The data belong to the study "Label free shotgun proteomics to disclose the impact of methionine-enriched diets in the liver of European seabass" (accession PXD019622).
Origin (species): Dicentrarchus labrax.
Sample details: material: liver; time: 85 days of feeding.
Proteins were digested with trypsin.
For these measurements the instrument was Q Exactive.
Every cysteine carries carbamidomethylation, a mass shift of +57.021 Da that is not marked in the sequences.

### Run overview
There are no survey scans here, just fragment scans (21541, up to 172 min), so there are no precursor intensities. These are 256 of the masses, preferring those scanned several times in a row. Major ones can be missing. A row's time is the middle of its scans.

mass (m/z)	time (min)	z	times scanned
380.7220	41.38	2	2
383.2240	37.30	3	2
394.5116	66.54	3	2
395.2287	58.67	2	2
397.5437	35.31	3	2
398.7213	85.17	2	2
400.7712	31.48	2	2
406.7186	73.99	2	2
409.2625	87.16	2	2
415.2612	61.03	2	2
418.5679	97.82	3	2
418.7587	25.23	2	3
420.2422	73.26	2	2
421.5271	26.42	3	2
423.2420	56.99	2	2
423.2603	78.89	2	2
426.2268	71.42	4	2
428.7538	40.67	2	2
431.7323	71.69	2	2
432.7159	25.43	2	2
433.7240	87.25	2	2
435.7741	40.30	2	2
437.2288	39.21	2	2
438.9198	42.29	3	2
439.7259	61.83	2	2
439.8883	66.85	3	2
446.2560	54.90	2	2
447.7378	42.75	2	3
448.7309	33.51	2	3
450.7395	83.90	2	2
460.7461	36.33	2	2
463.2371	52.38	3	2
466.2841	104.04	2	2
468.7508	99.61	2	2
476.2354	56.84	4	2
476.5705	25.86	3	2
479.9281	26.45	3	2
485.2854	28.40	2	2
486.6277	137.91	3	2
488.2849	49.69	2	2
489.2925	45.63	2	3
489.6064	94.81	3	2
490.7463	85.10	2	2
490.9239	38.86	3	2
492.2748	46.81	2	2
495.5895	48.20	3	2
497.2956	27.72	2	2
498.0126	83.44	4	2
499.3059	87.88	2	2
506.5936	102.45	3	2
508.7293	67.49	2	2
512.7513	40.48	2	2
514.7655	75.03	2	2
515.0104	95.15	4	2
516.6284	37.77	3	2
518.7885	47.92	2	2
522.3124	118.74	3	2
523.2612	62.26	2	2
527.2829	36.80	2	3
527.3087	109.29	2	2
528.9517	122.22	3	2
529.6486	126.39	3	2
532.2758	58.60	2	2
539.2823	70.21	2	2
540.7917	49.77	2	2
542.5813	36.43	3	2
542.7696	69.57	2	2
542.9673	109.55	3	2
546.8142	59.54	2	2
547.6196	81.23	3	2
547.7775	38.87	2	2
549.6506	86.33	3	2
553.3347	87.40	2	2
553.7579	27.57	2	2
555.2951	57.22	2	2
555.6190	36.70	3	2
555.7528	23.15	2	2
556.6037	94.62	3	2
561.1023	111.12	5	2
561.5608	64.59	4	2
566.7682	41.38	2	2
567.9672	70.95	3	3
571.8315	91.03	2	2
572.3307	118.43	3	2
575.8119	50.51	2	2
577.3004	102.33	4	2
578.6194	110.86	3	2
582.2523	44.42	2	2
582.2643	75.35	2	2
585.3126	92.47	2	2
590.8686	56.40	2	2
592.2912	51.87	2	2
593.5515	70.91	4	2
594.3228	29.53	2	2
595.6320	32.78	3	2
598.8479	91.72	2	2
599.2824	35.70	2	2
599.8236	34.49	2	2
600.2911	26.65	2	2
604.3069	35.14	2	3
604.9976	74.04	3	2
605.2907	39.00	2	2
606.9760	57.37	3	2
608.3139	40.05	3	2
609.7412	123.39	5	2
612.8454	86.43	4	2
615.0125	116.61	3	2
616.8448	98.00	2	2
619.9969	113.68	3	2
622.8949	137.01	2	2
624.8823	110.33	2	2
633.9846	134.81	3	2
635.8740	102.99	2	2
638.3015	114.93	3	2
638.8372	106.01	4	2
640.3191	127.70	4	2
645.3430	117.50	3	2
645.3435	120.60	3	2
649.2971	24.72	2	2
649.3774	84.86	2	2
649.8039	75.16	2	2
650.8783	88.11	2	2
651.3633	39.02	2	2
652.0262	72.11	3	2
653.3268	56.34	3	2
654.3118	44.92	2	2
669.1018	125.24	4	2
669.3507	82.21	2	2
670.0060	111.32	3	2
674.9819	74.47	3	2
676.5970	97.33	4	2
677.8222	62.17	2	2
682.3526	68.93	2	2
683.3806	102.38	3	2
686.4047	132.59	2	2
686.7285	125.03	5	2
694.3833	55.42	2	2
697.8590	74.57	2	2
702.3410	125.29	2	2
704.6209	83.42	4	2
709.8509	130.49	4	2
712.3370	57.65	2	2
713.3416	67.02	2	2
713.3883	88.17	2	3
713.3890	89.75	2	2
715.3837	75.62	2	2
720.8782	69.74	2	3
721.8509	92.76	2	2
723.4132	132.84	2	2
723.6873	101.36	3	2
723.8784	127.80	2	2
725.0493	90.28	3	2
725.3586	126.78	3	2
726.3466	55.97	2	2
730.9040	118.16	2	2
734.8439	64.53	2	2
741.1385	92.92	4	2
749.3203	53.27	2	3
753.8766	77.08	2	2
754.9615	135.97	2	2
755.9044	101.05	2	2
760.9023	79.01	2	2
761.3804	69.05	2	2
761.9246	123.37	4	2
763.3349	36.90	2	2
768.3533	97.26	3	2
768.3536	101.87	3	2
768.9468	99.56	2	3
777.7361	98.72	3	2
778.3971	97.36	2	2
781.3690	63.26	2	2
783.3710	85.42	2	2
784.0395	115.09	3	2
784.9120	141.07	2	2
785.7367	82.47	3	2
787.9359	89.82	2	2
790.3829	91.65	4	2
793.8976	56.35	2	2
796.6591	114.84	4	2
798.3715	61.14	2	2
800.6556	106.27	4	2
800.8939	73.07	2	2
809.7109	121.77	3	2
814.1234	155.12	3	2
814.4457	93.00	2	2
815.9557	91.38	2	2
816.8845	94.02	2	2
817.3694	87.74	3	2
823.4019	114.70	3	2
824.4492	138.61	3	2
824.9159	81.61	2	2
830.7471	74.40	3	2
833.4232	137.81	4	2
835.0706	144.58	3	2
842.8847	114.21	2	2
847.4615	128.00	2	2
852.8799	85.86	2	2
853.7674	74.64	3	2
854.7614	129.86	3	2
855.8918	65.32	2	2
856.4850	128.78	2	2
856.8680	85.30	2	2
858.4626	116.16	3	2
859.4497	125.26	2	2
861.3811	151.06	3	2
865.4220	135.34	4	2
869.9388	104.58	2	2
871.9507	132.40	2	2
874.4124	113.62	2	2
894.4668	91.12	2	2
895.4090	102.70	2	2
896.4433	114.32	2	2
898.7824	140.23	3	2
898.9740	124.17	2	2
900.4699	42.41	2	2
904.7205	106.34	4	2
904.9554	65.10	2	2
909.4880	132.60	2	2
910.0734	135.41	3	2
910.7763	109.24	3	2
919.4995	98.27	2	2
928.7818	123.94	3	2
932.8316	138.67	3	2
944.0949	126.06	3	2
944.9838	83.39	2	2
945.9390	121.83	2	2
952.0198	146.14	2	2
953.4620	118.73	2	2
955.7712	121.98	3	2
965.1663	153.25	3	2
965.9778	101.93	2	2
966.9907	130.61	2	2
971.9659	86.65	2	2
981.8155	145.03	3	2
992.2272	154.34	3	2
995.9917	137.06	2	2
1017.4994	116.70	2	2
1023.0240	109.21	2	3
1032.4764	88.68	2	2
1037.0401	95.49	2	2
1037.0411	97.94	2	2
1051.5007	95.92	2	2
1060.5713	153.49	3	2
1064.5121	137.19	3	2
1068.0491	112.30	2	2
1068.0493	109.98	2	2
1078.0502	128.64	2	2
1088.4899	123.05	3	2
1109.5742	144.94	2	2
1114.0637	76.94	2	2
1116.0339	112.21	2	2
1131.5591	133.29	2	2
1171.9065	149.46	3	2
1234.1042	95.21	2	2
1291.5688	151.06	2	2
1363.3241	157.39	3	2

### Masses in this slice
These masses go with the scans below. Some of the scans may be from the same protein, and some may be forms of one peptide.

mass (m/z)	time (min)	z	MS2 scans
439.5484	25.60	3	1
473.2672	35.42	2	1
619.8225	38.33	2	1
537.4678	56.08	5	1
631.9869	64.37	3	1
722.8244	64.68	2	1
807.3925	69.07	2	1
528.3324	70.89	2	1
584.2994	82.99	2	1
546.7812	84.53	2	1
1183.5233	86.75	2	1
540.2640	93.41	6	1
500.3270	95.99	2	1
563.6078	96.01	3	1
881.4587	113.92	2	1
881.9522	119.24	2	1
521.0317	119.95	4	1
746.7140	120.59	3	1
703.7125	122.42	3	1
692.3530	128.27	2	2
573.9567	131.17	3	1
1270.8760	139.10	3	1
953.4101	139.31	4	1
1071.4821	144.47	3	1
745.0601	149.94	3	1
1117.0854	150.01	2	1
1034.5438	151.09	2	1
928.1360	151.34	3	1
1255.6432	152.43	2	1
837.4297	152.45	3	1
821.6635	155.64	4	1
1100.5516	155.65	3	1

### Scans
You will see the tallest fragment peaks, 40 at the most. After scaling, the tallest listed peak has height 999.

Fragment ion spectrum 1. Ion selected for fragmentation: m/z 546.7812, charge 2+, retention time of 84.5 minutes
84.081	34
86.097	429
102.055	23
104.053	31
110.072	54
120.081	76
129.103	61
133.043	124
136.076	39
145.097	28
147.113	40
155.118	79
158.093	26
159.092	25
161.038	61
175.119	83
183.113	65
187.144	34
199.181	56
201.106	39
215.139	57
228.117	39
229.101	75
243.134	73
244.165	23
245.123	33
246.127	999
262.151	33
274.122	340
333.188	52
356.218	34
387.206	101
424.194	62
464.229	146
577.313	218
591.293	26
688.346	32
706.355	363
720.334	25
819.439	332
Hits:
#1 CLIEIMASR: confident, 99%
Annotation:
84.081	34	?
86.097	429	imm. L/I
102.055	23	imm. E
104.053	31	imm. M
110.072	54	?
120.081	76	?
129.103	61	?
133.043	124	a1
136.076	39	?
145.097	28	?
147.113	40	?
155.118	79	?
158.093	26	y1-NH3
159.092	25	?
161.038	61	?
175.119	83	y1
183.113	65	?
187.144	34	?
199.181	56	?
201.106	39	?
215.139	57	int(IE-CO)
228.117	39	?
229.101	75	?
243.134	73	int(IE)
244.165	23	?
245.123	33	y2-NH3
246.127	999	a2
262.151	33	y2
274.122	340	b2
333.188	52	y3
356.218	34	int(LIE)
387.206	101	b3
424.194	62	?
464.229	146	y4
577.313	218	y5
591.293	26	?
688.346	32	y6-H2O
706.355	363	y6
720.334	25	?
819.439	332	y7

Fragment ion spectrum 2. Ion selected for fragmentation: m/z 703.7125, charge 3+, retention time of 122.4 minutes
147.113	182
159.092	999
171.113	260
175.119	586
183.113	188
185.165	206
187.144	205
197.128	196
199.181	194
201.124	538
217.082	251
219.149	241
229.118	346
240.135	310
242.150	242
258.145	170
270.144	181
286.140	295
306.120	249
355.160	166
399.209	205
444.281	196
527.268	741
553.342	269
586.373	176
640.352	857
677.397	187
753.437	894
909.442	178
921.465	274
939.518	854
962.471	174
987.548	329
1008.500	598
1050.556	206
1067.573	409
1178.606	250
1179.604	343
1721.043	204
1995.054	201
Hits:
#1 EKDNIDITLQWLIQHSR: fairly confident, 90%
Annotation:
147.113	182	?
159.092	999	imm. W
171.113	260	?
175.119	586	y1
183.113	188	?
185.165	206	?
187.144	205	?
197.128	196	?
199.181	194	?
201.124	538	?
217.082	251	?
219.149	241	?
229.118	346	?
240.135	310	b2-H2O
242.150	242	int(LQ)
258.145	170	b2
270.144	181	?
286.140	295	?
306.120	249	?
355.160	166	b3-H2O
399.209	205	y3
444.281	196	?
527.268	741	y4
553.342	269	?
586.373	176	?
640.352	857	y5
677.397	187	?
753.437	894	y6
909.442	178	?
921.465	274	?
939.518	854	y7
962.471	174	?
987.548	329	?
1008.500	598	?
1050.556	206	y8-NH3
1067.573	409	y8
1178.606	250	?
1179.604	343	?
1721.043	204	?
1995.054	201	?
Probable second peptide in the scan: LDGLSDEIEFLR/2 at m/z 703.86, with b2 229.118 | b3 286.140 | y5 677.397 | y7 921.465 | y8 1008.500 | y10 1178.606

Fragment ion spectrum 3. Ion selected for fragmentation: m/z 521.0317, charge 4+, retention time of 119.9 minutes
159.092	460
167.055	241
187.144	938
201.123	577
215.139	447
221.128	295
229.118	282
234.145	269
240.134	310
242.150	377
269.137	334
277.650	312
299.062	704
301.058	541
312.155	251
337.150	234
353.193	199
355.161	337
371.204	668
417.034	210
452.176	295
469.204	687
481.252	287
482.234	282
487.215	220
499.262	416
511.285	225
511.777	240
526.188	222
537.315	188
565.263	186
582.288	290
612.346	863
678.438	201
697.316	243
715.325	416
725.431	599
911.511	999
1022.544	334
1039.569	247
Hits:
#1 EKDNIDITLQWLIQHSK: confident, 99%
Annotation:
159.092	460	imm. W
167.055	241	?
187.144	938	int(IT-CO)
201.123	577	int(ID-CO)
215.139	447	int(IT)
221.128	295	?
229.118	282	int(ID)
234.145	269	y2
240.134	310	b2-H2O
242.150	377	int(LQ)
269.137	334	?
277.650	312	?
299.062	704	?
301.058	541	?
312.155	251	?
337.150	234	?
353.193	199	y3-H2O
355.161	337	b3-H2O
371.204	668	y3
417.034	210	?
452.176	295	?
469.204	687	b4-H2O
481.252	287	y4-H2O
482.234	282	y4-NH3
487.215	220	b4
499.262	416	y4
511.285	225	y8-H2O++
511.777	240	y8-NH3++
526.188	222	?
537.315	188	?
565.263	186	?
582.288	290	b5-H2O
612.346	863	y5
678.438	201	?
697.316	243	b6-H2O
715.325	416	b6
725.431	599	y6
911.511	999	y7
1022.544	334	y8-NH3
1039.569	247	y8

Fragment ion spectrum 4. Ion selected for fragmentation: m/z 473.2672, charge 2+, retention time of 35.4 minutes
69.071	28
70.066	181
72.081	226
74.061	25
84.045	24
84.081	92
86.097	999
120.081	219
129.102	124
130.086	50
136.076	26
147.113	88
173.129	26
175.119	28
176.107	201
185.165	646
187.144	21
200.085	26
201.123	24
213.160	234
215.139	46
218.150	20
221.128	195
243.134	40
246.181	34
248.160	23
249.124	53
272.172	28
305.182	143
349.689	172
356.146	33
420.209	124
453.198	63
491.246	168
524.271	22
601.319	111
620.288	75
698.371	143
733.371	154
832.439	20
Hits:
#1 IVLEAN[Deamidated]GTK: confident, 99%
Annotation:
69.071	28	?
70.066	181	?
72.081	226	imm. V
74.061	25	imm. T
84.045	24	imm. E-H2O
84.081	92	imm. K-NH3
86.097	999	imm. L/I
120.081	219	?
129.102	124	y1-H2O
130.086	50	y1-NH3
136.076	26	?
147.113	88	y1
173.129	26	?
175.119	28	?
176.107	201	?
185.165	646	a2
187.144	21	?
200.085	26	?
201.123	24	?
213.160	234	b2
215.139	46	int(LE-CO)
218.150	20	?
221.128	195	?
243.134	40	int(LE)
246.181	34	?
248.160	23	y2
249.124	53	?
272.172	28	?
305.182	143	y3
349.689	172	?
356.146	33	?
420.209	124	y4
453.198	63	?
491.246	168	y5
524.271	22	?
601.319	111	?
620.288	75	y6
698.371	143	b7
733.371	154	y7
832.439	20	y8

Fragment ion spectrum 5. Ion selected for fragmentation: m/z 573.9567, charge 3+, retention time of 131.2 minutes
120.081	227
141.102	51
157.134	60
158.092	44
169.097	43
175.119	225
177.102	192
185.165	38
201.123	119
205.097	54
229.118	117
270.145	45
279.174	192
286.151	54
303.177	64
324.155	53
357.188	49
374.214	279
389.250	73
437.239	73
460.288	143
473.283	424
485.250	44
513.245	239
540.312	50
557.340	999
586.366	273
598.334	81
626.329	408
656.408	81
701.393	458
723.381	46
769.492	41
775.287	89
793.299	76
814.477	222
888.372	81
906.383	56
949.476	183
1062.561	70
Hits:
#1 GFGTDEDAIIDIVAQR: confident, 99%
Annotation:
120.081	227	imm. F
141.102	51	?
157.134	60	?
158.092	44	y1-NH3
169.097	43	?
175.119	225	y1
177.102	192	a2
185.165	38	?
201.123	119	int(ID-CO)
205.097	54	b2
229.118	117	int(ID)
270.145	45	?
279.174	192	?
286.151	54	y2-NH3
303.177	64	y2
324.155	53	?
357.188	49	y3-NH3
374.214	279	y3
389.250	73	?
437.239	73	?
460.288	143	?
473.283	424	y4
485.250	44	?
513.245	239	?
540.312	50	?
557.340	999	?
586.366	273	y5
598.334	81	?
626.329	408	?
656.408	81	?
701.393	458	y6
723.381	46	?
769.492	41	?
775.287	89	b8-H2O
793.299	76	b8
814.477	222	y7
888.372	81	b9-H2O
906.383	56	b9
949.476	183	?
1062.561	70	?
Probable second peptide in the scan: DFLHLPPEIVPATLR/3 at m/z 573.33, with y3 389.250 | y4 460.288 | b4 513.245 | y5 557.340 | b5 626.329 | y6 656.408 | b6 723.381 | y7 769.492 | b8 949.476 | b9 1062.561

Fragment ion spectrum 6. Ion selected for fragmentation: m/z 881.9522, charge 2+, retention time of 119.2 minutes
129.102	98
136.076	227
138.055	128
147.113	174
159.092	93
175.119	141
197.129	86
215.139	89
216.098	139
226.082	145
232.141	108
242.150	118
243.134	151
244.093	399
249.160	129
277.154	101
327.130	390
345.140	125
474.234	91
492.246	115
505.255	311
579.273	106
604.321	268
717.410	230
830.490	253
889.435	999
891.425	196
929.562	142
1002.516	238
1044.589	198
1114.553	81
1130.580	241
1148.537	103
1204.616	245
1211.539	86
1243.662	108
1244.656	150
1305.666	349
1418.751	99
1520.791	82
Hits:
#1 LGAN[Deamidated]YLQIPVNCPFR: fairly confident, 90%
Annotation:
129.102	98	?
136.076	227	imm. Y
138.055	128	?
147.113	174	?
159.092	93	?
175.119	141	y1
197.129	86	?
215.139	89	?
216.098	139	?
226.082	145	?
232.141	108	?
242.150	118	b3
243.134	151	?
244.093	399	?
249.160	129	?
277.154	101	?
327.130	390	?
345.140	125	?
474.234	91	?
492.246	115	?
505.255	311	?
579.273	106	y4
604.321	268	?
717.410	230	?
830.490	253	?
889.435	999	y7
891.425	196	?
929.562	142	?
1002.516	238	y8
1044.589	198	?
1114.553	81	?
1130.580	241	y9
1148.537	103	?
1204.616	245	?
1211.539	86	?
1243.662	108	y10
1244.656	150	y10 13C
1305.666	349	?
1418.751	99	?
1520.791	82	?
Probable second peptide in the scan: NETLTCDVLLVCIGR/2 at m/z 881.94, with y2 232.141 | b2 244.093 | b3 345.140 | y4 505.255 | y5 604.321 | y6 717.410 | y7 830.490 | y8 929.562 | y9 1044.589 | y10 1204.616 | y11 1305.666 | y12 1418.751

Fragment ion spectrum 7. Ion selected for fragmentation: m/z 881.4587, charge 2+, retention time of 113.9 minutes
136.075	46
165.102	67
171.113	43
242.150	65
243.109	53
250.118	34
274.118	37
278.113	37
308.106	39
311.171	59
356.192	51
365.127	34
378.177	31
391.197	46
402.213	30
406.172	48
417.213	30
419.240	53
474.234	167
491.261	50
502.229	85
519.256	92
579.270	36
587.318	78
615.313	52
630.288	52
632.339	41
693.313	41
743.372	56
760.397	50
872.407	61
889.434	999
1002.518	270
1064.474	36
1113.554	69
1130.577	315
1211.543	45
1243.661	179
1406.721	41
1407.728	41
Compared with scan 6, this peptide measures about 0.99 Da lighter. The peaks in common include that scan's b3, y4, y7, y8, y9 and y10.
Hits:
#1 LGANYLQIPVNCPFR: confident, 99%
Annotation:
136.075	46	imm. Y
165.102	67	?
171.113	43	b2
242.150	65	b3
243.109	53	int(GAN)
250.118	34	int(NY-CO)
274.118	37	?
278.113	37	int(NY)
308.106	39	?
311.171	59	int(PVN)
356.192	51	b4
365.127	34	?
378.177	31	?
391.197	46	int(NYL)
402.213	30	y3-NH3
406.172	48	int(GANY)
417.213	30	?
419.240	53	y3
474.234	167	?
491.261	50	a5
502.229	85	b5-NH3
519.256	92	b5
579.270	36	y4
587.318	78	?
615.313	52	b6-NH3
630.288	52	?
632.339	41	b6
693.313	41	y5
743.372	56	b7-NH3
760.397	50	b7
872.407	61	y7-NH3
889.434	999	y7
1002.518	270	y8
1064.474	36	?
1113.554	69	y9-NH3
1130.577	315	y9
1211.543	45	?
1243.661	179	y10
1406.721	41	y11
1407.728	41	y11 13C

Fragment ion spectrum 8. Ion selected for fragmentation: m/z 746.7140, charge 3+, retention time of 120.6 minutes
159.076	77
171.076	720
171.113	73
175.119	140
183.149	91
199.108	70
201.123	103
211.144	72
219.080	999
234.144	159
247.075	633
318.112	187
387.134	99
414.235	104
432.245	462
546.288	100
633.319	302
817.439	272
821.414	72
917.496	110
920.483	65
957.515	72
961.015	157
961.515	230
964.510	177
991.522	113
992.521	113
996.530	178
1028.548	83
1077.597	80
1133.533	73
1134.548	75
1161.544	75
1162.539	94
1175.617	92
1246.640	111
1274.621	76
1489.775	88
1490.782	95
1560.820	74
Hits:
#1 DMASFNERPIIFALSNPTSK: confident, 99%
Annotation:
159.076	77	int(AS)
171.076	720	?
171.113	73	int(PT-CO)
175.119	140	?
183.149	91	int(PI-CO)
199.108	70	int(PT)
201.123	103	int(LS)
211.144	72	int(PI)
219.080	999	a2
234.144	159	y2
247.075	633	b2
318.112	187	b3
387.134	99	b4-H2O
414.235	104	y4-H2O
432.245	462	y4
546.288	100	y5
633.319	302	y6
817.439	272	y8
821.414	72	?
917.496	110	y16++
920.483	65	?
957.515	72	?
961.015	157	y17++
961.515	230	y17++ 13C
964.510	177	y9
991.522	113	?
992.521	113	?
996.530	178	y18++
1028.548	83	?
1077.597	80	y10
1133.533	73	?
1134.548	75	?
1161.544	75	b10
1162.539	94	b10 13C
1175.617	92	?
1246.640	111	?
1274.621	76	b11
1489.775	88	?
1490.782	95	?
1560.820	74	?

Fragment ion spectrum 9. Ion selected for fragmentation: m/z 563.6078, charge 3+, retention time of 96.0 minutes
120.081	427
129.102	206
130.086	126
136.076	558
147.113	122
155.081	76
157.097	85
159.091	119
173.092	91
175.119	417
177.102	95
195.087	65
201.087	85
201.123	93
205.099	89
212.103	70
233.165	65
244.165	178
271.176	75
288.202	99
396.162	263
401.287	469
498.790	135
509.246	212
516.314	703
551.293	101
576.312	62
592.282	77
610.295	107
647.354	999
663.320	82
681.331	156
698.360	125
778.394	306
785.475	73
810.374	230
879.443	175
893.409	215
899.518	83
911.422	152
Hits:
#1 SNGHITAETMMDILR: confident, 99%
Annotation:
120.081	427	?
129.102	206	?
130.086	126	?
136.076	558	?
147.113	122	?
155.081	76	int(TA-H2O)
157.097	85	?
159.091	119	?
173.092	91	int(TA)
175.119	417	y1
177.102	95	?
195.087	65	int(GH)
201.087	85	int(AE)
201.123	93	?
205.099	89	?
212.103	70	?
233.165	65	?
244.165	178	?
271.176	75	y2-NH3
288.202	99	y2
396.162	263	b4
401.287	469	y3
498.790	135	?
509.246	212	b5
516.314	703	y4
551.293	101	?
576.312	62	?
592.282	77	b6-H2O
610.295	107	b6
647.354	999	y5
663.320	82	b7-H2O
681.331	156	b7
698.360	125	?
778.394	306	y6
785.475	73	?
810.374	230	b8
879.443	175	y7
893.409	215	b9-H2O
899.518	83	?
911.422	152	b9

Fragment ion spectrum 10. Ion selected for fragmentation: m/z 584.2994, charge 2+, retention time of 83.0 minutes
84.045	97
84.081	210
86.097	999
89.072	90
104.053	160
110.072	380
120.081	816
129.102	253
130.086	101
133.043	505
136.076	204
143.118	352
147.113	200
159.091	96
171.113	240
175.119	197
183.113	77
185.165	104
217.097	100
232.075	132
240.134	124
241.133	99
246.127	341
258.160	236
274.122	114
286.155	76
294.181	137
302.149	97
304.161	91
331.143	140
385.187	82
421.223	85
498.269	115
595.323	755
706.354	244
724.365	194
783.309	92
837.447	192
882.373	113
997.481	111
Hits: unknown

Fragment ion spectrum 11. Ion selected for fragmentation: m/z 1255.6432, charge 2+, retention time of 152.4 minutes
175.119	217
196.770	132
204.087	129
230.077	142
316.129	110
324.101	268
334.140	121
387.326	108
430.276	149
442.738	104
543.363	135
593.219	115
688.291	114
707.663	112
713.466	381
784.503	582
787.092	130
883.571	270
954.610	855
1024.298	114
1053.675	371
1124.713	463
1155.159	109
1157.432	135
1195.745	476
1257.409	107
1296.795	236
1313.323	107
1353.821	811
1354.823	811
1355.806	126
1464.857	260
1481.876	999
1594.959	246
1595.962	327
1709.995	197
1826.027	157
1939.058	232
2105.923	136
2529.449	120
Hits:
#1 YCTFNDDIQGTAAVAVAGLLAALR: confident, 99%
Annotation:
175.119	217	y1
196.770	132	?
204.087	129	?
230.077	142	int(ND)
316.129	110	?
324.101	268	b2
334.140	121	?
387.326	108	?
430.276	149	y4
442.738	104	?
543.363	135	y5
593.219	115	?
688.291	114	?
707.663	112	?
713.466	381	y7
784.503	582	y8
787.092	130	?
883.571	270	y9
954.610	855	y10
1024.298	114	?
1053.675	371	y11
1124.713	463	y12
1155.159	109	?
1157.432	135	?
1195.745	476	y13
1257.409	107	?
1296.795	236	y14
1313.323	107	?
1353.821	811	y15
1354.823	811	y15 13C
1355.806	126	?
1464.857	260	y16-NH3
1481.876	999	y16
1594.959	246	y17
1595.962	327	y17 13C
1709.995	197	y18
1826.027	157	?
1939.058	232	y20
2105.923	136	?
2529.449	120	?

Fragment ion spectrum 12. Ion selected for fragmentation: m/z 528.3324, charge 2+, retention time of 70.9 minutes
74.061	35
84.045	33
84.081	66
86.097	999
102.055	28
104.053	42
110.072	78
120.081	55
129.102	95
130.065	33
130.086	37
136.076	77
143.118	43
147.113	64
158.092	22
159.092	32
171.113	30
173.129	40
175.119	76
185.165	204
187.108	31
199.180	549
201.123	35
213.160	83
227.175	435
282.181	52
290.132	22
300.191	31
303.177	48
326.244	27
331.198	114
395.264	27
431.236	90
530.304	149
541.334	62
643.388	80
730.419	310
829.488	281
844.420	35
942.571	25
Hits:
#1 ILVSLVQGAR: confident, 99%
Annotation:
74.061	35	?
84.045	33	imm. Q-NH3
84.081	66	?
86.097	999	imm. L/I
102.055	28	?
104.053	42	?
110.072	78	?
120.081	55	?
129.102	95	?
130.065	33	?
130.086	37	?
136.076	77	?
143.118	43	?
147.113	64	?
158.092	22	y1-NH3
159.092	32	?
171.113	30	?
173.129	40	int(SL-CO)
175.119	76	y1
185.165	204	int(LV-CO)
187.108	31	int(VS)
199.180	549	a2
201.123	35	int(SL)
213.160	83	int(LV)
227.175	435	b2
282.181	52	int(LVS-H2O)
290.132	22	?
300.191	31	int(LVS)
303.177	48	y3
326.244	27	b3
331.198	114	?
395.264	27	b4-H2O
431.236	90	y4
530.304	149	y5
541.334	62	?
643.388	80	y6
730.419	310	y7
829.488	281	y8
844.420	35	?
942.571	25	y9

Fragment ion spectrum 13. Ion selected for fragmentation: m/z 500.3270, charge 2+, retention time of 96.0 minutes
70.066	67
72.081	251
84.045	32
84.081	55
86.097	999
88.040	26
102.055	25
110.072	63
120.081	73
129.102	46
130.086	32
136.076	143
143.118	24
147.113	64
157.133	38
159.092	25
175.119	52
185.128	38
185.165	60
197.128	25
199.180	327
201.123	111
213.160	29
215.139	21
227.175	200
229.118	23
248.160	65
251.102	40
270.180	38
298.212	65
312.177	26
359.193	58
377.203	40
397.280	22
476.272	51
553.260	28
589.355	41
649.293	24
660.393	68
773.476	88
Hits:
#1 LLLALVETK: confident, 99%
Annotation:
70.066	67	?
72.081	251	imm. V
84.045	32	imm. E-H2O
84.081	55	imm. K-NH3
86.097	999	imm. L/I
88.040	26	?
102.055	25	imm. E
110.072	63	?
120.081	73	?
129.102	46	y1-H2O
130.086	32	y1-NH3
136.076	143	?
143.118	24	?
147.113	64	y1
157.133	38	int(LA-CO)
159.092	25	?
175.119	52	?
185.128	38	int(LA)
185.165	60	int(LV-CO)
197.128	25	?
199.180	327	a2
201.123	111	int(VE-CO)
213.160	29	int(LV)
215.139	21	?
227.175	200	b2
229.118	23	int(VE)
248.160	65	y2
251.102	40	?
270.180	38	?
298.212	65	int(LLA)
312.177	26	?
359.193	58	y3-H2O
377.203	40	y3
397.280	22	int(LALV)
476.272	51	y4
553.260	28	?
589.355	41	y5
649.293	24	?
660.393	68	y6
773.476	88	y7

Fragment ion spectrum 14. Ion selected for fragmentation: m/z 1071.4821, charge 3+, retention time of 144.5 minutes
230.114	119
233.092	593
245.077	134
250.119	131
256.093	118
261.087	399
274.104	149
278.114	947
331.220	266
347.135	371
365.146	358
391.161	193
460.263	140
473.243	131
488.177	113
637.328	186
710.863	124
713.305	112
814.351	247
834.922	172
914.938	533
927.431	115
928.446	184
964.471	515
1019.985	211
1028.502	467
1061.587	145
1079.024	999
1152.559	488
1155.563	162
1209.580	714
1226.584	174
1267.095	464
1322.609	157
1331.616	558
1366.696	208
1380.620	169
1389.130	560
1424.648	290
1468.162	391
Hits:
#1 YNSADEDNFTQVCTFFTQVLNEEERR: confident, 99%
Annotation:
230.114	119	int(TQ)
233.092	593	?
245.077	134	int(DE)
250.119	131	a2
256.093	118	int(SAD-H2O)
261.087	399	b2-NH3
274.104	149	int(SAD)
278.114	947	b2
331.220	266	y2
347.135	371	b3-H2O
365.146	358	b3
391.161	193	?
460.263	140	y3
473.243	131	y7++
488.177	113	?
637.328	186	y10++
710.863	124	y11++
713.305	112	?
814.351	247	?
834.922	172	y13++
914.938	533	y14++
927.431	115	?
928.446	184	y7-NH3
964.471	515	y15++
1019.985	211	y16-NH3++
1028.502	467	y16++
1061.587	145	?
1079.024	999	y17++
1152.559	488	y18++
1155.563	162	?
1209.580	714	y19++
1226.584	174	?
1267.095	464	y20++
1322.609	157	y21-H2O++
1331.616	558	y21++
1366.696	208	?
1380.620	169	y22-NH3++
1389.130	560	y22++
1424.648	290	y23++
1468.162	391	y24++
Probable second peptide in the scan: IFCTAGPVSSATFLESCGVADLITTCYGGR/3 at m/z 1070.84, with y6 713.305 | y7 814.351 | y8 927.431 | y11 1226.584

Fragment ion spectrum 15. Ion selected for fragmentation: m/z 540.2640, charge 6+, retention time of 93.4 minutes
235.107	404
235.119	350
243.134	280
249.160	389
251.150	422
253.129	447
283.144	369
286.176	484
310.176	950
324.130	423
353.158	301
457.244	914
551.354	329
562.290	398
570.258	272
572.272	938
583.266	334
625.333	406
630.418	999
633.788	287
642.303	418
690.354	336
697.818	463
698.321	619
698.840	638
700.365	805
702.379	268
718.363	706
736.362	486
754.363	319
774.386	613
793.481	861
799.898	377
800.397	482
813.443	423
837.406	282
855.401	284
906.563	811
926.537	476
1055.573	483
Hits:
#1 GGQCLHTCSLRPTGIYGEGHELIKDFYK: fairly confident, 90%
Annotation:
235.107	404	?
235.119	350	?
243.134	280	?
249.160	389	?
251.150	422	?
253.129	447	?
283.144	369	?
286.176	484	?
310.176	950	y2
324.130	423	int(EGH)
353.158	301	?
457.244	914	y3
551.354	329	?
562.290	398	?
570.258	272	?
572.272	938	y4
583.266	334	?
625.333	406	y10++
630.418	999	?
633.788	287	?
642.303	418	?
690.354	336	?
697.818	463	?
698.321	619	?
698.840	638	?
700.365	805	y5
702.379	268	?
718.363	706	y12++
736.362	486	?
754.363	319	?
774.386	613	?
793.481	861	?
799.898	377	y13++
800.397	482	y13++ 13C
813.443	423	y6
837.406	282	?
855.401	284	?
906.563	811	?
926.537	476	y7
1055.573	483	y8

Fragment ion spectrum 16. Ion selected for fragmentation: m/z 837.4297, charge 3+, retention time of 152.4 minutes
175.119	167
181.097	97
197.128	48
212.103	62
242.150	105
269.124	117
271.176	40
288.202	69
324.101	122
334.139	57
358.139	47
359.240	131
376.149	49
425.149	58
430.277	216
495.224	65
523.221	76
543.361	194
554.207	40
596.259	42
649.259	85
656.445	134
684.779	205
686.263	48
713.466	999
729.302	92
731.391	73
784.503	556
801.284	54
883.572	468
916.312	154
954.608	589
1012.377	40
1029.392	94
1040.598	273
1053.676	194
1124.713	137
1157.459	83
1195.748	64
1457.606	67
The same neutral mass as scan 11, at another charge and at about the same time. The peaks in common include that scan's y5, y7, y8, y9, y10, y11, y12 and y13.
Hits:
#1 YCTFNDDIQGTAAVAVAGLLAALR: confident, 99%
Annotation:
175.119	167	y1
181.097	97	?
197.128	48	?
212.103	62	?
242.150	105	int(IQ)
269.124	117	?
271.176	40	y2-NH3
288.202	69	y2
324.101	122	b2
334.139	57	?
358.139	47	?
359.240	131	y3
376.149	49	?
425.149	58	b3
430.277	216	y4
495.224	65	?
523.221	76	?
543.361	194	y5
554.207	40	b4-H2O
596.259	42	?
649.259	85	?
656.445	134	y6
684.779	205	?
686.263	48	b5
713.466	999	y7
729.302	92	?
731.391	73	?
784.503	556	y8
801.284	54	b6
883.572	468	y9
916.312	154	b7
954.608	589	y10
1012.377	40	b8-NH3
1029.392	94	b8
1040.598	273	?
1053.676	194	y11
1124.713	137	y12
1157.459	83	b9
1195.748	64	y13
1457.606	67	b13

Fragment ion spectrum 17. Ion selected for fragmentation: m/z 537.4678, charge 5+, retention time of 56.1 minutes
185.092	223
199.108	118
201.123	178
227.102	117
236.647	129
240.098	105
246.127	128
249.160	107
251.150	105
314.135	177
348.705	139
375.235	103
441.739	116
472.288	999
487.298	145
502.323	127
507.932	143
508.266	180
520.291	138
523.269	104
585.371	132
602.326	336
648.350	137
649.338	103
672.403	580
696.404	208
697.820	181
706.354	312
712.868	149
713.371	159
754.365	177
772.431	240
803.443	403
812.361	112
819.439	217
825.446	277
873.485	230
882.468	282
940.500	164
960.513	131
Against scan 15, this peptide measures about 553.24 Da lighter. Shifted by that mass, divided by the ion's charge: scan 15's y8 to 502.323 (y4 here), y10++ to 348.705 (y6++ here), y12++ to 441.739 (y8++ here), y13++ to 523.269 (y9++ here).
Hits:
#1 GGQCLHTCSLRPTGIYGEGHELIK: tentative, 60%
#2 something unlisted: tentative, 40%
Annotation:
185.092	223	?
199.108	118	?
201.123	178	?
227.102	117	?
236.647	129	?
240.098	105	?
246.127	128	?
249.160	107	?
251.150	105	?
314.135	177	?
348.705	139	y6++
375.235	103	?
441.739	116	y8++
472.288	999	?
487.298	145	?
502.323	127	y4
507.932	143	?
508.266	180	?
520.291	138	?
523.269	104	y9++
585.371	132	?
602.326	336	?
648.350	137	?
649.338	103	?
672.403	580	?
696.404	208	y6
697.820	181	?
706.354	312	?
712.868	149	?
713.371	159	?
754.365	177	?
772.431	240	?
803.443	403	?
812.361	112	?
819.439	217	?
825.446	277	y7
873.485	230	?
882.468	282	y8
940.500	164	?
960.513	131	?

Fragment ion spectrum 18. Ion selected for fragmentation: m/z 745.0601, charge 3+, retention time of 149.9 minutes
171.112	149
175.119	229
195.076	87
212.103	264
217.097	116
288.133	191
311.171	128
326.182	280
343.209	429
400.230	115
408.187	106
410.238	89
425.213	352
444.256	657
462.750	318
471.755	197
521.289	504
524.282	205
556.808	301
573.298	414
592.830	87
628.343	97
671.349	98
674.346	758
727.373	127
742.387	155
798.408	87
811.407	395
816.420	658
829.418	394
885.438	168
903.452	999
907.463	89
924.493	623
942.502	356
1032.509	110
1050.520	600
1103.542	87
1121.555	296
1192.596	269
Hits:
#1 NPNVVFASIVAAFSAATETPAR: confident, 98%
Annotation:
171.112	149	int(VA)
175.119	229	y1
195.076	87	b2-NH3
212.103	264	b2
217.097	116	?
288.133	191	?
311.171	128	int(PNV)
326.182	280	y3-NH3
343.209	429	y3
400.230	115	?
408.187	106	b4-NH3
410.238	89	int(PNVV)
425.213	352	b4
444.256	657	y4
462.750	318	?
471.755	197	?
521.289	504	?
524.282	205	b5
556.808	301	?
573.298	414	y5
592.830	87	?
628.343	97	int(PNVVFA)
671.349	98	b6
674.346	758	y6
727.373	127	y7-H2O
742.387	155	b7
798.408	87	y8-H2O
811.407	395	b8-H2O
816.420	658	y8
829.418	394	b8
885.438	168	y9-H2O
903.452	999	y9
907.463	89	?
924.493	623	b9-H2O
942.502	356	b9
1032.509	110	y10-H2O
1050.520	600	y10
1103.542	87	y11-H2O
1121.555	296	y11
1192.596	269	y12

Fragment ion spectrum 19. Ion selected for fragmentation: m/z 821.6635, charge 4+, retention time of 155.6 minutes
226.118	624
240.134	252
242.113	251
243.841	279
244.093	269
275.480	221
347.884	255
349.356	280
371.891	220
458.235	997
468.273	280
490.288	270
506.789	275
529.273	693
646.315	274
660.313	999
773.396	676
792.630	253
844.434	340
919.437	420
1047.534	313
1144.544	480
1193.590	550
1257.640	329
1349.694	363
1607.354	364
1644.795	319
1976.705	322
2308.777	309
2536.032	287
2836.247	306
Hits:
#1 TPDDILTYPQLFAAGMLSGVFTTAIMAPGER: fairly confident, 90%
Annotation:
226.118	624	int(PQ)
240.134	252	?
242.113	251	?
243.841	279	?
244.093	269	?
275.480	221	?
347.884	255	?
349.356	280	?
371.891	220	?
458.235	997	y4
468.273	280	?
490.288	270	?
506.789	275	?
529.273	693	y5
646.315	274	?
660.313	999	y6
773.396	676	y7
792.630	253	?
844.434	340	y8
919.437	420	b8
1047.534	313	?
1144.544	480	b10
1193.590	550	y11
1257.640	329	b11
1349.694	363	y13
1607.354	364	?
1644.795	319	?
1976.705	322	?
2308.777	309	?
2536.032	287	?
2836.247	306	?

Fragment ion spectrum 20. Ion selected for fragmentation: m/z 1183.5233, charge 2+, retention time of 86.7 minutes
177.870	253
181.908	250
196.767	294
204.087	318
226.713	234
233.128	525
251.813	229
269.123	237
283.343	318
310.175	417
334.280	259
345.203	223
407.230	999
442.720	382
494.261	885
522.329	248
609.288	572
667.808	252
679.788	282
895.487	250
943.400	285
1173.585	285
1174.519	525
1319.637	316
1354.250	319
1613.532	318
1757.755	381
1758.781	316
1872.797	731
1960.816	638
Hits:
#1 ERPQTVGGEAFFCYDDSPYK: fairly confident, 90%
Annotation:
177.870	253	?
181.908	250	?
196.767	294	?
204.087	318	?
226.713	234	?
233.128	525	?
251.813	229	?
269.123	237	b2-NH3
283.343	318	?
310.175	417	y2
334.280	259	?
345.203	223	?
407.230	999	y3
442.720	382	?
494.261	885	y4
522.329	248	?
609.288	572	y5
667.808	252	?
679.788	282	?
895.487	250	?
943.400	285	?
1173.585	285	?
1174.519	525	precursor-H2O++
1319.637	316	b12
1354.250	319	?
1613.532	318	?
1757.755	381	b15
1758.781	316	?
1872.797	731	b16
1960.816	638	?

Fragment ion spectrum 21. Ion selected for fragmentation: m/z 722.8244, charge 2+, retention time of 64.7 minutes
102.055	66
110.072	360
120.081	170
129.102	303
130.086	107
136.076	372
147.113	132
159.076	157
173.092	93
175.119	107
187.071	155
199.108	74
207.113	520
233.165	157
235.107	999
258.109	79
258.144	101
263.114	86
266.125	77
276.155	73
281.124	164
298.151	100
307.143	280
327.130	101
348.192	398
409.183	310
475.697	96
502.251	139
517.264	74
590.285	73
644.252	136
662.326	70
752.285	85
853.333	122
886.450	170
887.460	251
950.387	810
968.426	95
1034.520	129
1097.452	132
Hits:
#1 AYLFPTNSEDCK: confident, 99%
Annotation:
102.055	66	imm. E
110.072	360	?
120.081	170	imm. F
129.102	303	y1-H2O
130.086	107	y1-NH3
136.076	372	imm. Y
147.113	132	y1
159.076	157	?
173.092	93	?
175.119	107	?
187.071	155	?
199.108	74	int(PT)
207.113	520	a2
233.165	157	?
235.107	999	b2
258.109	79	?
258.144	101	?
263.114	86	?
266.125	77	?
276.155	73	?
281.124	164	?
298.151	100	?
307.143	280	y2
327.130	101	?
348.192	398	b3
409.183	310	?
475.697	96	y8++
502.251	139	?
517.264	74	?
590.285	73	?
644.252	136	int(PTNSED)
662.326	70	?
752.285	85	y6
853.333	122	y7
886.450	170	?
887.460	251	?
950.387	810	y8
968.426	95	?
1034.520	129	?
1097.452	132	y9

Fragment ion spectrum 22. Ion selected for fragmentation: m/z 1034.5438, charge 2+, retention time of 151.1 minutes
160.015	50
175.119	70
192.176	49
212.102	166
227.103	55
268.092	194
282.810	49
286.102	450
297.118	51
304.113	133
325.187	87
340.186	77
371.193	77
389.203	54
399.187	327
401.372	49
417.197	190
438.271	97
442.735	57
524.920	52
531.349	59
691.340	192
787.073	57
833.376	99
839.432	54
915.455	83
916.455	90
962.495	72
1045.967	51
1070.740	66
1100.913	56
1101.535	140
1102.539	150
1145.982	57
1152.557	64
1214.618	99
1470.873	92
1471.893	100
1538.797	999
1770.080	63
Hits:
#1 DTSLIPNILWFEYTVTR: fairly confident, 90%
Annotation:
160.015	50	?
175.119	70	y1
192.176	49	?
212.102	166	int(PN)
227.103	55	?
268.092	194	?
282.810	49	?
286.102	450	b3-H2O
297.118	51	?
304.113	133	b3
325.187	87	int(IPN)
340.186	77	?
371.193	77	?
389.203	54	a4
399.187	327	b4-H2O
401.372	49	?
417.197	190	b4
438.271	97	int(LIPN)
442.735	57	?
524.920	52	?
531.349	59	?
691.340	192	?
787.073	57	?
833.376	99	?
839.432	54	?
915.455	83	y7
916.455	90	y7 13C
962.495	72	?
1045.967	51	?
1070.740	66	?
1100.913	56	?
1101.535	140	y8
1102.539	150	y8 13C
1145.982	57	?
1152.557	64	?
1214.618	99	y9
1470.873	92	?
1471.893	100	?
1538.797	999	y12
1770.080	63	?

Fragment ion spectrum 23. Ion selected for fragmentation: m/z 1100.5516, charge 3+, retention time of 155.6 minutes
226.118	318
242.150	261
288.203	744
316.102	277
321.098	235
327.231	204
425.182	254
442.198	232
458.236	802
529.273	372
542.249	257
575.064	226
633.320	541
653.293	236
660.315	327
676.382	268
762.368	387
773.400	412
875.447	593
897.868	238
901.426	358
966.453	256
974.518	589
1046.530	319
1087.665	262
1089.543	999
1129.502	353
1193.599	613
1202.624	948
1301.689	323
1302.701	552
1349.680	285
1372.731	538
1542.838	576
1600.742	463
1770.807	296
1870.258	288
Compared with scan 19, the neutral mass is about 16.01 Da heavier. The peaks in common include scan 19's y4, y5, y6, y7, y11 and y13.
Hits:
#1 TPDDILTYPQLFAAGM[Oxidation]LSGVFTTAIMAPGER: fairly confident, 90%
Annotation:
226.118	318	int(APG)
242.150	261	?
288.203	744	?
316.102	277	?
321.098	235	?
327.231	204	?
425.182	254	?
442.198	232	?
458.236	802	y4
529.273	372	y5
542.249	257	b5
575.064	226	?
633.320	541	?
653.293	236	?
660.315	327	y6
676.382	268	?
762.368	387	?
773.400	412	y7
875.447	593	?
897.868	238	?
901.426	358	b8-H2O
966.453	256	?
974.518	589	?
1046.530	319	y10
1087.665	262	?
1089.543	999	?
1129.502	353	?
1193.599	613	y11
1202.624	948	?
1301.689	323	?
1302.701	552	?
1349.680	285	y13
1372.731	538	?
1542.838	576	?
1600.742	463	?
1770.807	296	?
1870.258	288	?
Probable second peptide in the scan: VEYFNTFGGNPVSCAIGLAVLDVIETEDLR/3 at m/z 1100.21, with y2 288.203 | y5 633.320 | b5 653.293 | y6 762.368 | y7 875.447 | y8 974.518 | y9 1089.543 | b10 1129.502 | y10 1202.624 | y11 1301.689 | y12 1372.731 | y14 1542.838

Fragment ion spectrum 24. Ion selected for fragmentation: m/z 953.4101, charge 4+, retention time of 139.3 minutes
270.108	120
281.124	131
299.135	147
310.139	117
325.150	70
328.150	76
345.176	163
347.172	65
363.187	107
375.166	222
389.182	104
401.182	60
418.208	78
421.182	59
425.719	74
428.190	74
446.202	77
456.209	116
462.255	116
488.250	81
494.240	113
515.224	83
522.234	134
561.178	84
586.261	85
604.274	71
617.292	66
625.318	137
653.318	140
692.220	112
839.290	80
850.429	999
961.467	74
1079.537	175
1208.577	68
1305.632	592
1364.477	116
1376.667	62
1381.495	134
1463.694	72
Hits:
#1 DGPMCMFDNQGGAPNYFPNSFSAPETQPQYVESK: fairly confident, 90%
Annotation:
270.108	120	b3
281.124	131	int(PNS-H2O)
299.135	147	int(PNS)
310.139	117	int(PET-H2O)
325.150	70	?
328.150	76	int(PET)
345.176	163	y3-H2O
347.172	65	?
363.187	107	y3
375.166	222	int(PNY)
389.182	104	int(PQY)
401.182	60	?
418.208	78	?
421.182	59	?
425.719	74	y7++
428.190	74	?
446.202	77	int(APNY)
456.209	116	int(PETQ)
462.255	116	y4
488.250	81	int(PQYV)
494.240	113	?
515.224	83	?
522.234	134	int(PNYF)
561.178	84	b5
586.261	85	?
604.274	71	int(PNSFSA)
617.292	66	int(PQYVE)
625.318	137	y5
653.318	140	y11++
692.220	112	b6
839.290	80	b7
850.429	999	y7
961.467	74	y8-NH3
1079.537	175	y9
1208.577	68	y10
1305.632	592	y11
1364.477	116	b13-NH3
1376.667	62	y12
1381.495	134	b13
1463.694	72	y13

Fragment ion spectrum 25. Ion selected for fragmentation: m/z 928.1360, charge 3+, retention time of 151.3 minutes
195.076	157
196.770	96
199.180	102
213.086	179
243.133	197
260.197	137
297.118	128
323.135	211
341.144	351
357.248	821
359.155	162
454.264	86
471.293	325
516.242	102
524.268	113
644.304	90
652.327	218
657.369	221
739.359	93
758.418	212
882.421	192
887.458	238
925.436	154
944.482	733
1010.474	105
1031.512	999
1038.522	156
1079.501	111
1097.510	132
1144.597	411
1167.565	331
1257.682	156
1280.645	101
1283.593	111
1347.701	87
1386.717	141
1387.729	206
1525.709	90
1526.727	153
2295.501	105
Hits:
#1 ETQPPETVQSWIELLSGETWNPLK: confident, 99%
Annotation:
195.076	157	?
196.770	96	?
199.180	102	?
213.086	179	b2-H2O
243.133	197	int(IE)
260.197	137	y2
297.118	128	?
323.135	211	?
341.144	351	b3-H2O
357.248	821	y3
359.155	162	b3
454.264	86	y4-NH3
471.293	325	y4
516.242	102	int(SWIE)
524.268	113	int(PPETV)
644.304	90	?
652.327	218	int(PPETVQ)
657.369	221	y5
739.359	93	?
758.418	212	y6
882.421	192	b8
887.458	238	y7
925.436	154	?
944.482	733	y8
1010.474	105	b9
1031.512	999	y9
1038.522	156	?
1079.501	111	b10-H2O
1097.510	132	b10
1144.597	411	y10
1167.565	331	?
1257.682	156	y11
1280.645	101	?
1283.593	111	b11
1347.701	87	?
1386.717	141	y12
1387.729	206	y12 13C
1525.709	90	b13
1526.727	153	?
2295.501	105	?

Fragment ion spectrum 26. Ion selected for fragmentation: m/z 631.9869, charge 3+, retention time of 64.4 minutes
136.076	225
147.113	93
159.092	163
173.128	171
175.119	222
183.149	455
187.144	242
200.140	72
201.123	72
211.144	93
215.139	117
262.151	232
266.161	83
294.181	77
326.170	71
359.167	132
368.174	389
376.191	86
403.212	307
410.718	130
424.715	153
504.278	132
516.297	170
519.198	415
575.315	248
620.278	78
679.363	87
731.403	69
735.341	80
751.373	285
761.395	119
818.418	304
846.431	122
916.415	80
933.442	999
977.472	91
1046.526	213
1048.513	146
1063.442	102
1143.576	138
Hits: no confident match

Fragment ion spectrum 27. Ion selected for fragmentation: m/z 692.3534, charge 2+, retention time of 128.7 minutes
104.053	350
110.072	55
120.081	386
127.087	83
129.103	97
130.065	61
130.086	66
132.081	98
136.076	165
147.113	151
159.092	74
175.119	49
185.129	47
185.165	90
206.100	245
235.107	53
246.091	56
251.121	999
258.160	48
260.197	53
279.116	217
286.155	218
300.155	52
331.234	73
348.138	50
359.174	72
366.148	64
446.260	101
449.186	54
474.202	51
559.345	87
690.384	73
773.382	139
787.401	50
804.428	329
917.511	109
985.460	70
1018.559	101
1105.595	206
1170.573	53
Hits:
#1 MFSTINMLDALK: confident, 99%
Annotation:
104.053	350	imm. M
110.072	55	?
120.081	386	imm. F
127.087	83	?
129.103	97	y1-H2O
130.065	61	?
130.086	66	y1-NH3
132.081	98	?
136.076	165	?
147.113	151	y1
159.092	74	?
175.119	49	?
185.129	47	int(AL)
185.165	90	?
206.100	245	?
235.107	53	int(FS)
246.091	56	int(NM)
251.121	999	a2
258.160	48	?
260.197	53	y2
279.116	217	b2
286.155	218	?
300.155	52	int(LDA)
331.234	73	y3
348.138	50	b3-H2O
359.174	72	int(INM)
366.148	64	b3
446.260	101	y4
449.186	54	b4-H2O
474.202	51	int(NMLD)
559.345	87	y5
690.384	73	y6
773.382	139	?
787.401	50	y7-NH3
804.428	329	y7
917.511	109	y8
985.460	70	?
1018.559	101	y9
1105.595	206	y10
1170.573	53	?

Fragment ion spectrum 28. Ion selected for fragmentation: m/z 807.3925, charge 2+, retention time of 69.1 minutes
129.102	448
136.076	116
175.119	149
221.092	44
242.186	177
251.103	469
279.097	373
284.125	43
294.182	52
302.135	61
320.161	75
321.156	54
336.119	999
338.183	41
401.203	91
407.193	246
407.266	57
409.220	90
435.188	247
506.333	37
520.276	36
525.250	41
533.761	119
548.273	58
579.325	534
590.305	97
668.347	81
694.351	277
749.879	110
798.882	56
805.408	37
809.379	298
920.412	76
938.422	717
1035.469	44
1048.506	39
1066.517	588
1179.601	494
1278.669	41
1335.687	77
Hits: no reliable match

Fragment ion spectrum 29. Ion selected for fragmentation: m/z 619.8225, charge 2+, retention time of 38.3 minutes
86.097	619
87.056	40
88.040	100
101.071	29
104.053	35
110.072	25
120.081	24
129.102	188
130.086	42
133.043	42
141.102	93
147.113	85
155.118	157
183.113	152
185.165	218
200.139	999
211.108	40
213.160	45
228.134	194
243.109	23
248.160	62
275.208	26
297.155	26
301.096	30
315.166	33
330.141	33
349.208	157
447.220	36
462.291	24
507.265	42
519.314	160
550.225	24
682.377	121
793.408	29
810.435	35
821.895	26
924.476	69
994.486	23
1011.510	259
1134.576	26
Hits:
#1 NISNQYGITTK: confident, 99%
Annotation:
86.097	619	imm. L/I
87.056	40	a1
88.040	100	?
101.071	29	imm. Q
104.053	35	?
110.072	25	?
120.081	24	?
129.102	188	y1-H2O
130.086	42	y1-NH3
133.043	42	?
141.102	93	?
147.113	85	y1
155.118	157	?
183.113	152	?
185.165	218	?
200.139	999	a2
211.108	40	b2-NH3
213.160	45	?
228.134	194	b2
243.109	23	int(NQ)
248.160	62	y2
275.208	26	?
297.155	26	b3-H2O
301.096	30	?
315.166	33	b3
330.141	33	int(SNQ)
349.208	157	y3
447.220	36	?
462.291	24	y4
507.265	42	?
519.314	160	y5
550.225	24	?
682.377	121	y6
793.408	29	y7-NH3
810.435	35	y7
821.895	26	?
924.476	69	y8
994.486	23	y9-NH3
1011.510	259	y9
1134.576	26	?

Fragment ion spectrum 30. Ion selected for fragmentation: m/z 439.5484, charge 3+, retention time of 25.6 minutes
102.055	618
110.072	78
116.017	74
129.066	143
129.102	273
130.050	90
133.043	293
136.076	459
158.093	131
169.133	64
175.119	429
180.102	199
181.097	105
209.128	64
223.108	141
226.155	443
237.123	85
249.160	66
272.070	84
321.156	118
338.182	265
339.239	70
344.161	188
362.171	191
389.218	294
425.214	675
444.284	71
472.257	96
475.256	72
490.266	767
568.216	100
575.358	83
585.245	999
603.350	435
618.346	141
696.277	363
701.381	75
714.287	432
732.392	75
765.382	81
Hits:
#1 KPTYIECSYR: confident, 99%
Annotation:
102.055	618	imm. E
110.072	78	?
116.017	74	?
129.066	143	?
129.102	273	?
130.050	90	?
133.043	293	imm. C(cam)
136.076	459	imm. Y
158.093	131	y1-NH3
169.133	64	?
175.119	429	y1
180.102	199	?
181.097	105	?
209.128	64	b2-NH3
223.108	141	?
226.155	443	b2
237.123	85	b4-NH3++
249.160	66	?
272.070	84	?
321.156	118	y2-NH3
338.182	265	y2
339.239	70	?
344.161	188	int(PTY-H2O)
362.171	191	int(PTY)
389.218	294	?
425.214	675	y3
444.284	71	?
472.257	96	b4-H2O
475.256	72	int(PTYI)
490.266	767	b4
568.216	100	y4-NH3
575.358	83	a5
585.245	999	y4
603.350	435	b5
618.346	141	?
696.277	363	y5-H2O
701.381	75	?
714.287	432	y5
732.392	75	b6
765.382	81	?

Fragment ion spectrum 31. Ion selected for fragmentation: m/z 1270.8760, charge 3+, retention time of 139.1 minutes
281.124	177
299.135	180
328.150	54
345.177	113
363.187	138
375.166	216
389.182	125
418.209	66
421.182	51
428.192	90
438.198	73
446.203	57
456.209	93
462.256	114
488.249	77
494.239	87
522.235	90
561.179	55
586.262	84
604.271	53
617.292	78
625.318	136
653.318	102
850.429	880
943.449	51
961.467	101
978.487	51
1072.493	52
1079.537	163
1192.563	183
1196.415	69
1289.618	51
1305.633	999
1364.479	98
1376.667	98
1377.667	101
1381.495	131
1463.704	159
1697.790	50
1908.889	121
Same neutral mass as scan 24, at another charge and at about the same time. The peaks in common include that scan's y4, y5, y7, y9, y11, y11++, y12 and y13.
Hits:
#1 DGPMCMFDNQGGAPNYFPNSFSAPETQPQYVESK: fairly confident, 90%
Annotation:
281.124	177	int(PNS-H2O)
299.135	180	int(PNS)
328.150	54	int(PET)
345.177	113	y3-H2O
363.187	138	y3
375.166	216	int(PNY)
389.182	125	int(PQY)
418.209	66	?
421.182	51	?
428.192	90	?
438.198	73	?
446.203	57	int(APNY)
456.209	93	int(PETQ)
462.256	114	y4
488.249	77	int(PQYV)
494.239	87	?
522.235	90	int(PNYF)
561.179	55	b5
586.262	84	?
604.271	53	int(PNSFSA)
617.292	78	int(PQYVE)
625.318	136	y5
653.318	102	y11++
850.429	880	y7
943.449	51	?
961.467	101	y8-NH3
978.487	51	y8
1072.493	52	?
1079.537	163	y9
1192.563	183	?
1196.415	69	b10
1289.618	51	?
1305.633	999	y11
1364.479	98	b13-NH3
1376.667	98	y12
1377.667	101	y12 13C
1381.495	131	b13
1463.704	159	y13
1697.790	50	y15
1908.889	121	y17

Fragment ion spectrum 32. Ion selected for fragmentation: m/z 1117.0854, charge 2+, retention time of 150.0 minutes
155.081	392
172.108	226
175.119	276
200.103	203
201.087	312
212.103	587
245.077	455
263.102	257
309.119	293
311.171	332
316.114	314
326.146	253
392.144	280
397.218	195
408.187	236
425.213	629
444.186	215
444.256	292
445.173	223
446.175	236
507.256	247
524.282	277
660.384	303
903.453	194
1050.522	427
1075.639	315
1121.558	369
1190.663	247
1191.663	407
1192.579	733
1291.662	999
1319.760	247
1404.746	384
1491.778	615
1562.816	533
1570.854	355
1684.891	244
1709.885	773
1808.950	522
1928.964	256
Same neutral mass as scan 18, at another charge and at about the same time. Shared peaks include that scan's b2, b4, b5, y1, y4, y9, y10 and y11.
Hits:
#1 NPNVVFASIVAAFSAATETPAR: confident, 99%
Annotation:
155.081	392	?
172.108	226	?
175.119	276	y1
200.103	203	?
201.087	312	?
212.103	587	b2
245.077	455	?
263.102	257	?
309.119	293	b3-NH3
311.171	332	int(PNV)
316.114	314	?
326.146	253	b3
392.144	280	?
397.218	195	a4
408.187	236	b4-NH3
425.213	629	b4
444.186	215	?
444.256	292	y4
445.173	223	?
446.175	236	?
507.256	247	b5-NH3
524.282	277	b5
660.384	303	?
903.453	194	y9
1050.522	427	y10
1075.639	315	?
1121.558	369	y11
1190.663	247	?
1191.663	407	?
1192.579	733	?
1291.662	999	y13
1319.760	247	?
1404.746	384	y14
1491.778	615	y15
1562.816	533	y16
1570.854	355	?
1684.891	244	?
1709.885	773	y17
1808.950	522	y18
1928.964	256	?

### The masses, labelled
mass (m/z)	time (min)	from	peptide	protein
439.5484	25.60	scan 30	KPTYIECSYR	dhcr7
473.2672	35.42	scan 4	IVLEAN[Deamidated]GTK	hsd3b7
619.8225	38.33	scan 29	NISNQYGITTK	scrn3
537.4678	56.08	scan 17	GGQCLHTCSLRPTGIYGEGHELIK (uncertain)	hsd3b7, if the peptide is right
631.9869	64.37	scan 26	unknown	-
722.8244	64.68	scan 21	AYLFPTNSEDCK	dhcr7
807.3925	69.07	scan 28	unknown	-
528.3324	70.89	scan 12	ILVSLVQGAR	anxa6
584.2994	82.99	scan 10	unknown	-
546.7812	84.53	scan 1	CLIEIMASR	anxa6
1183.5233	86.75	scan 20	ERPQTVGGEAFFCYDDSPYK	hsd3b7
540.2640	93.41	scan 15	GGQCLHTCSLRPTGIYGEGHELIKDFYK	hsd3b7
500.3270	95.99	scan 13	LLLALVETK	Annexin (A0A8C4HIN5)
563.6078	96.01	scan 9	SNGHITAETMMDILR	scrn3
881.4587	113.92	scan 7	LGANYLQIPVNCPFR	cat
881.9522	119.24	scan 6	LGAN[Deamidated]YLQIPVNCPFR	cat
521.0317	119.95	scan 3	EKDNIDITLQWLIQHSK	ARL8B
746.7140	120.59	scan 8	DMASFNERPIIFALSNPTSK	me1
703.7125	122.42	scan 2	EKDNIDITLQWLIQHSR	a variant or close relative of ARL8B
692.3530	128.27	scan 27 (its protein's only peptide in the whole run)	MFSTINMLDALK	ppcs (rests on one peptide)
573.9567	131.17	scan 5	GFGTDEDAIIDIVAQR	anxa6
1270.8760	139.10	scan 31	DGPMCMFDNQGGAPNYFPNSFSAPETQPQYVESK	cat
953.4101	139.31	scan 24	DGPMCMFDNQGGAPNYFPNSFSAPETQPQYVESK	cat
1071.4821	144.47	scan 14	YNSADEDNFTQVCTFFTQVLNEEERR	cat
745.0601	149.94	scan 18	NPNVVFASIVAAFSAATETPAR	AK2
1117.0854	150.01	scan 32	NPNVVFASIVAAFSAATETPAR	AK2
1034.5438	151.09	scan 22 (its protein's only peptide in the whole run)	DTSLIPNILWFEYTVTR	dolpp1 (rests on one peptide)
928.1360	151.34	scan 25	ETQPPETVQSWIELLSGETWNPLK	a variant or close relative of GOLPH3
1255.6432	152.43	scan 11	YCTFNDDIQGTAAVAVAGLLAALR	me1
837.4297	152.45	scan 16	YCTFNDDIQGTAAVAVAGLLAALR	me1
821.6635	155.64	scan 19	TPDDILTYPQLFAAGMLSGVFTTAIMAPGER	Mitochondrial carnitine/acylcarnitine carrier protein (A0A8C4ERX5)
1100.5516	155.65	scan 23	TPDDILTYPQLFAAGM[Oxidation]LSGVFTTAIMAPGER	Mitochondrial carnitine/acylcarnitine carrier protein (A0A8C4ERX5)

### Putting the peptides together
- Scans 1, 5 and 12: 3 peptides of Annexin (anxa6, A0A8C4HNU9). These scans cover residues 116-124, 380-395 and 502-511 of its 669 residues.
- Scans 2 and 3: 2 peptides of ADP-ribosylation factor-like protein 8B (ARL8B, E6ZFP0) or of its close relatives.
- Scans 4, 15 and 20: 3 peptides of Hydroxy-delta-5-steroid dehydrogenase, 3 beta- and steroid delta-isomerase (hsd3b7, A0A8C4ES60). These scans cover residues 167-175, 178-205 and 245-264 of its 366 residues. Scan 17 may belong here too.
- Scans 6, 7, 14, 24 and 31: 3 peptides of Catalase (cat, A0A8C4IF59). These scans cover residues 366-380, 389-422 and 432-457 of its 527 residues.
- Scans 8, 11 and 16: 2 peptides of Malic enzyme (me1, A0A8C4ECX1). These scans cover residues 280-303 and 410-429 of its 588 residues.
- Scans 9 and 29: 2 peptides of Secernin 3 (scrn3, A0A8C4IXU8). These scans cover residues 184-194 and 249-263 of its 418 residues.
- Scans 21 and 30: 2 peptides of 7-dehydrocholesterol reductase (dhcr7, A0A8C4EA42). These scans cover residues 201-212 and 376-385 of its 477 residues.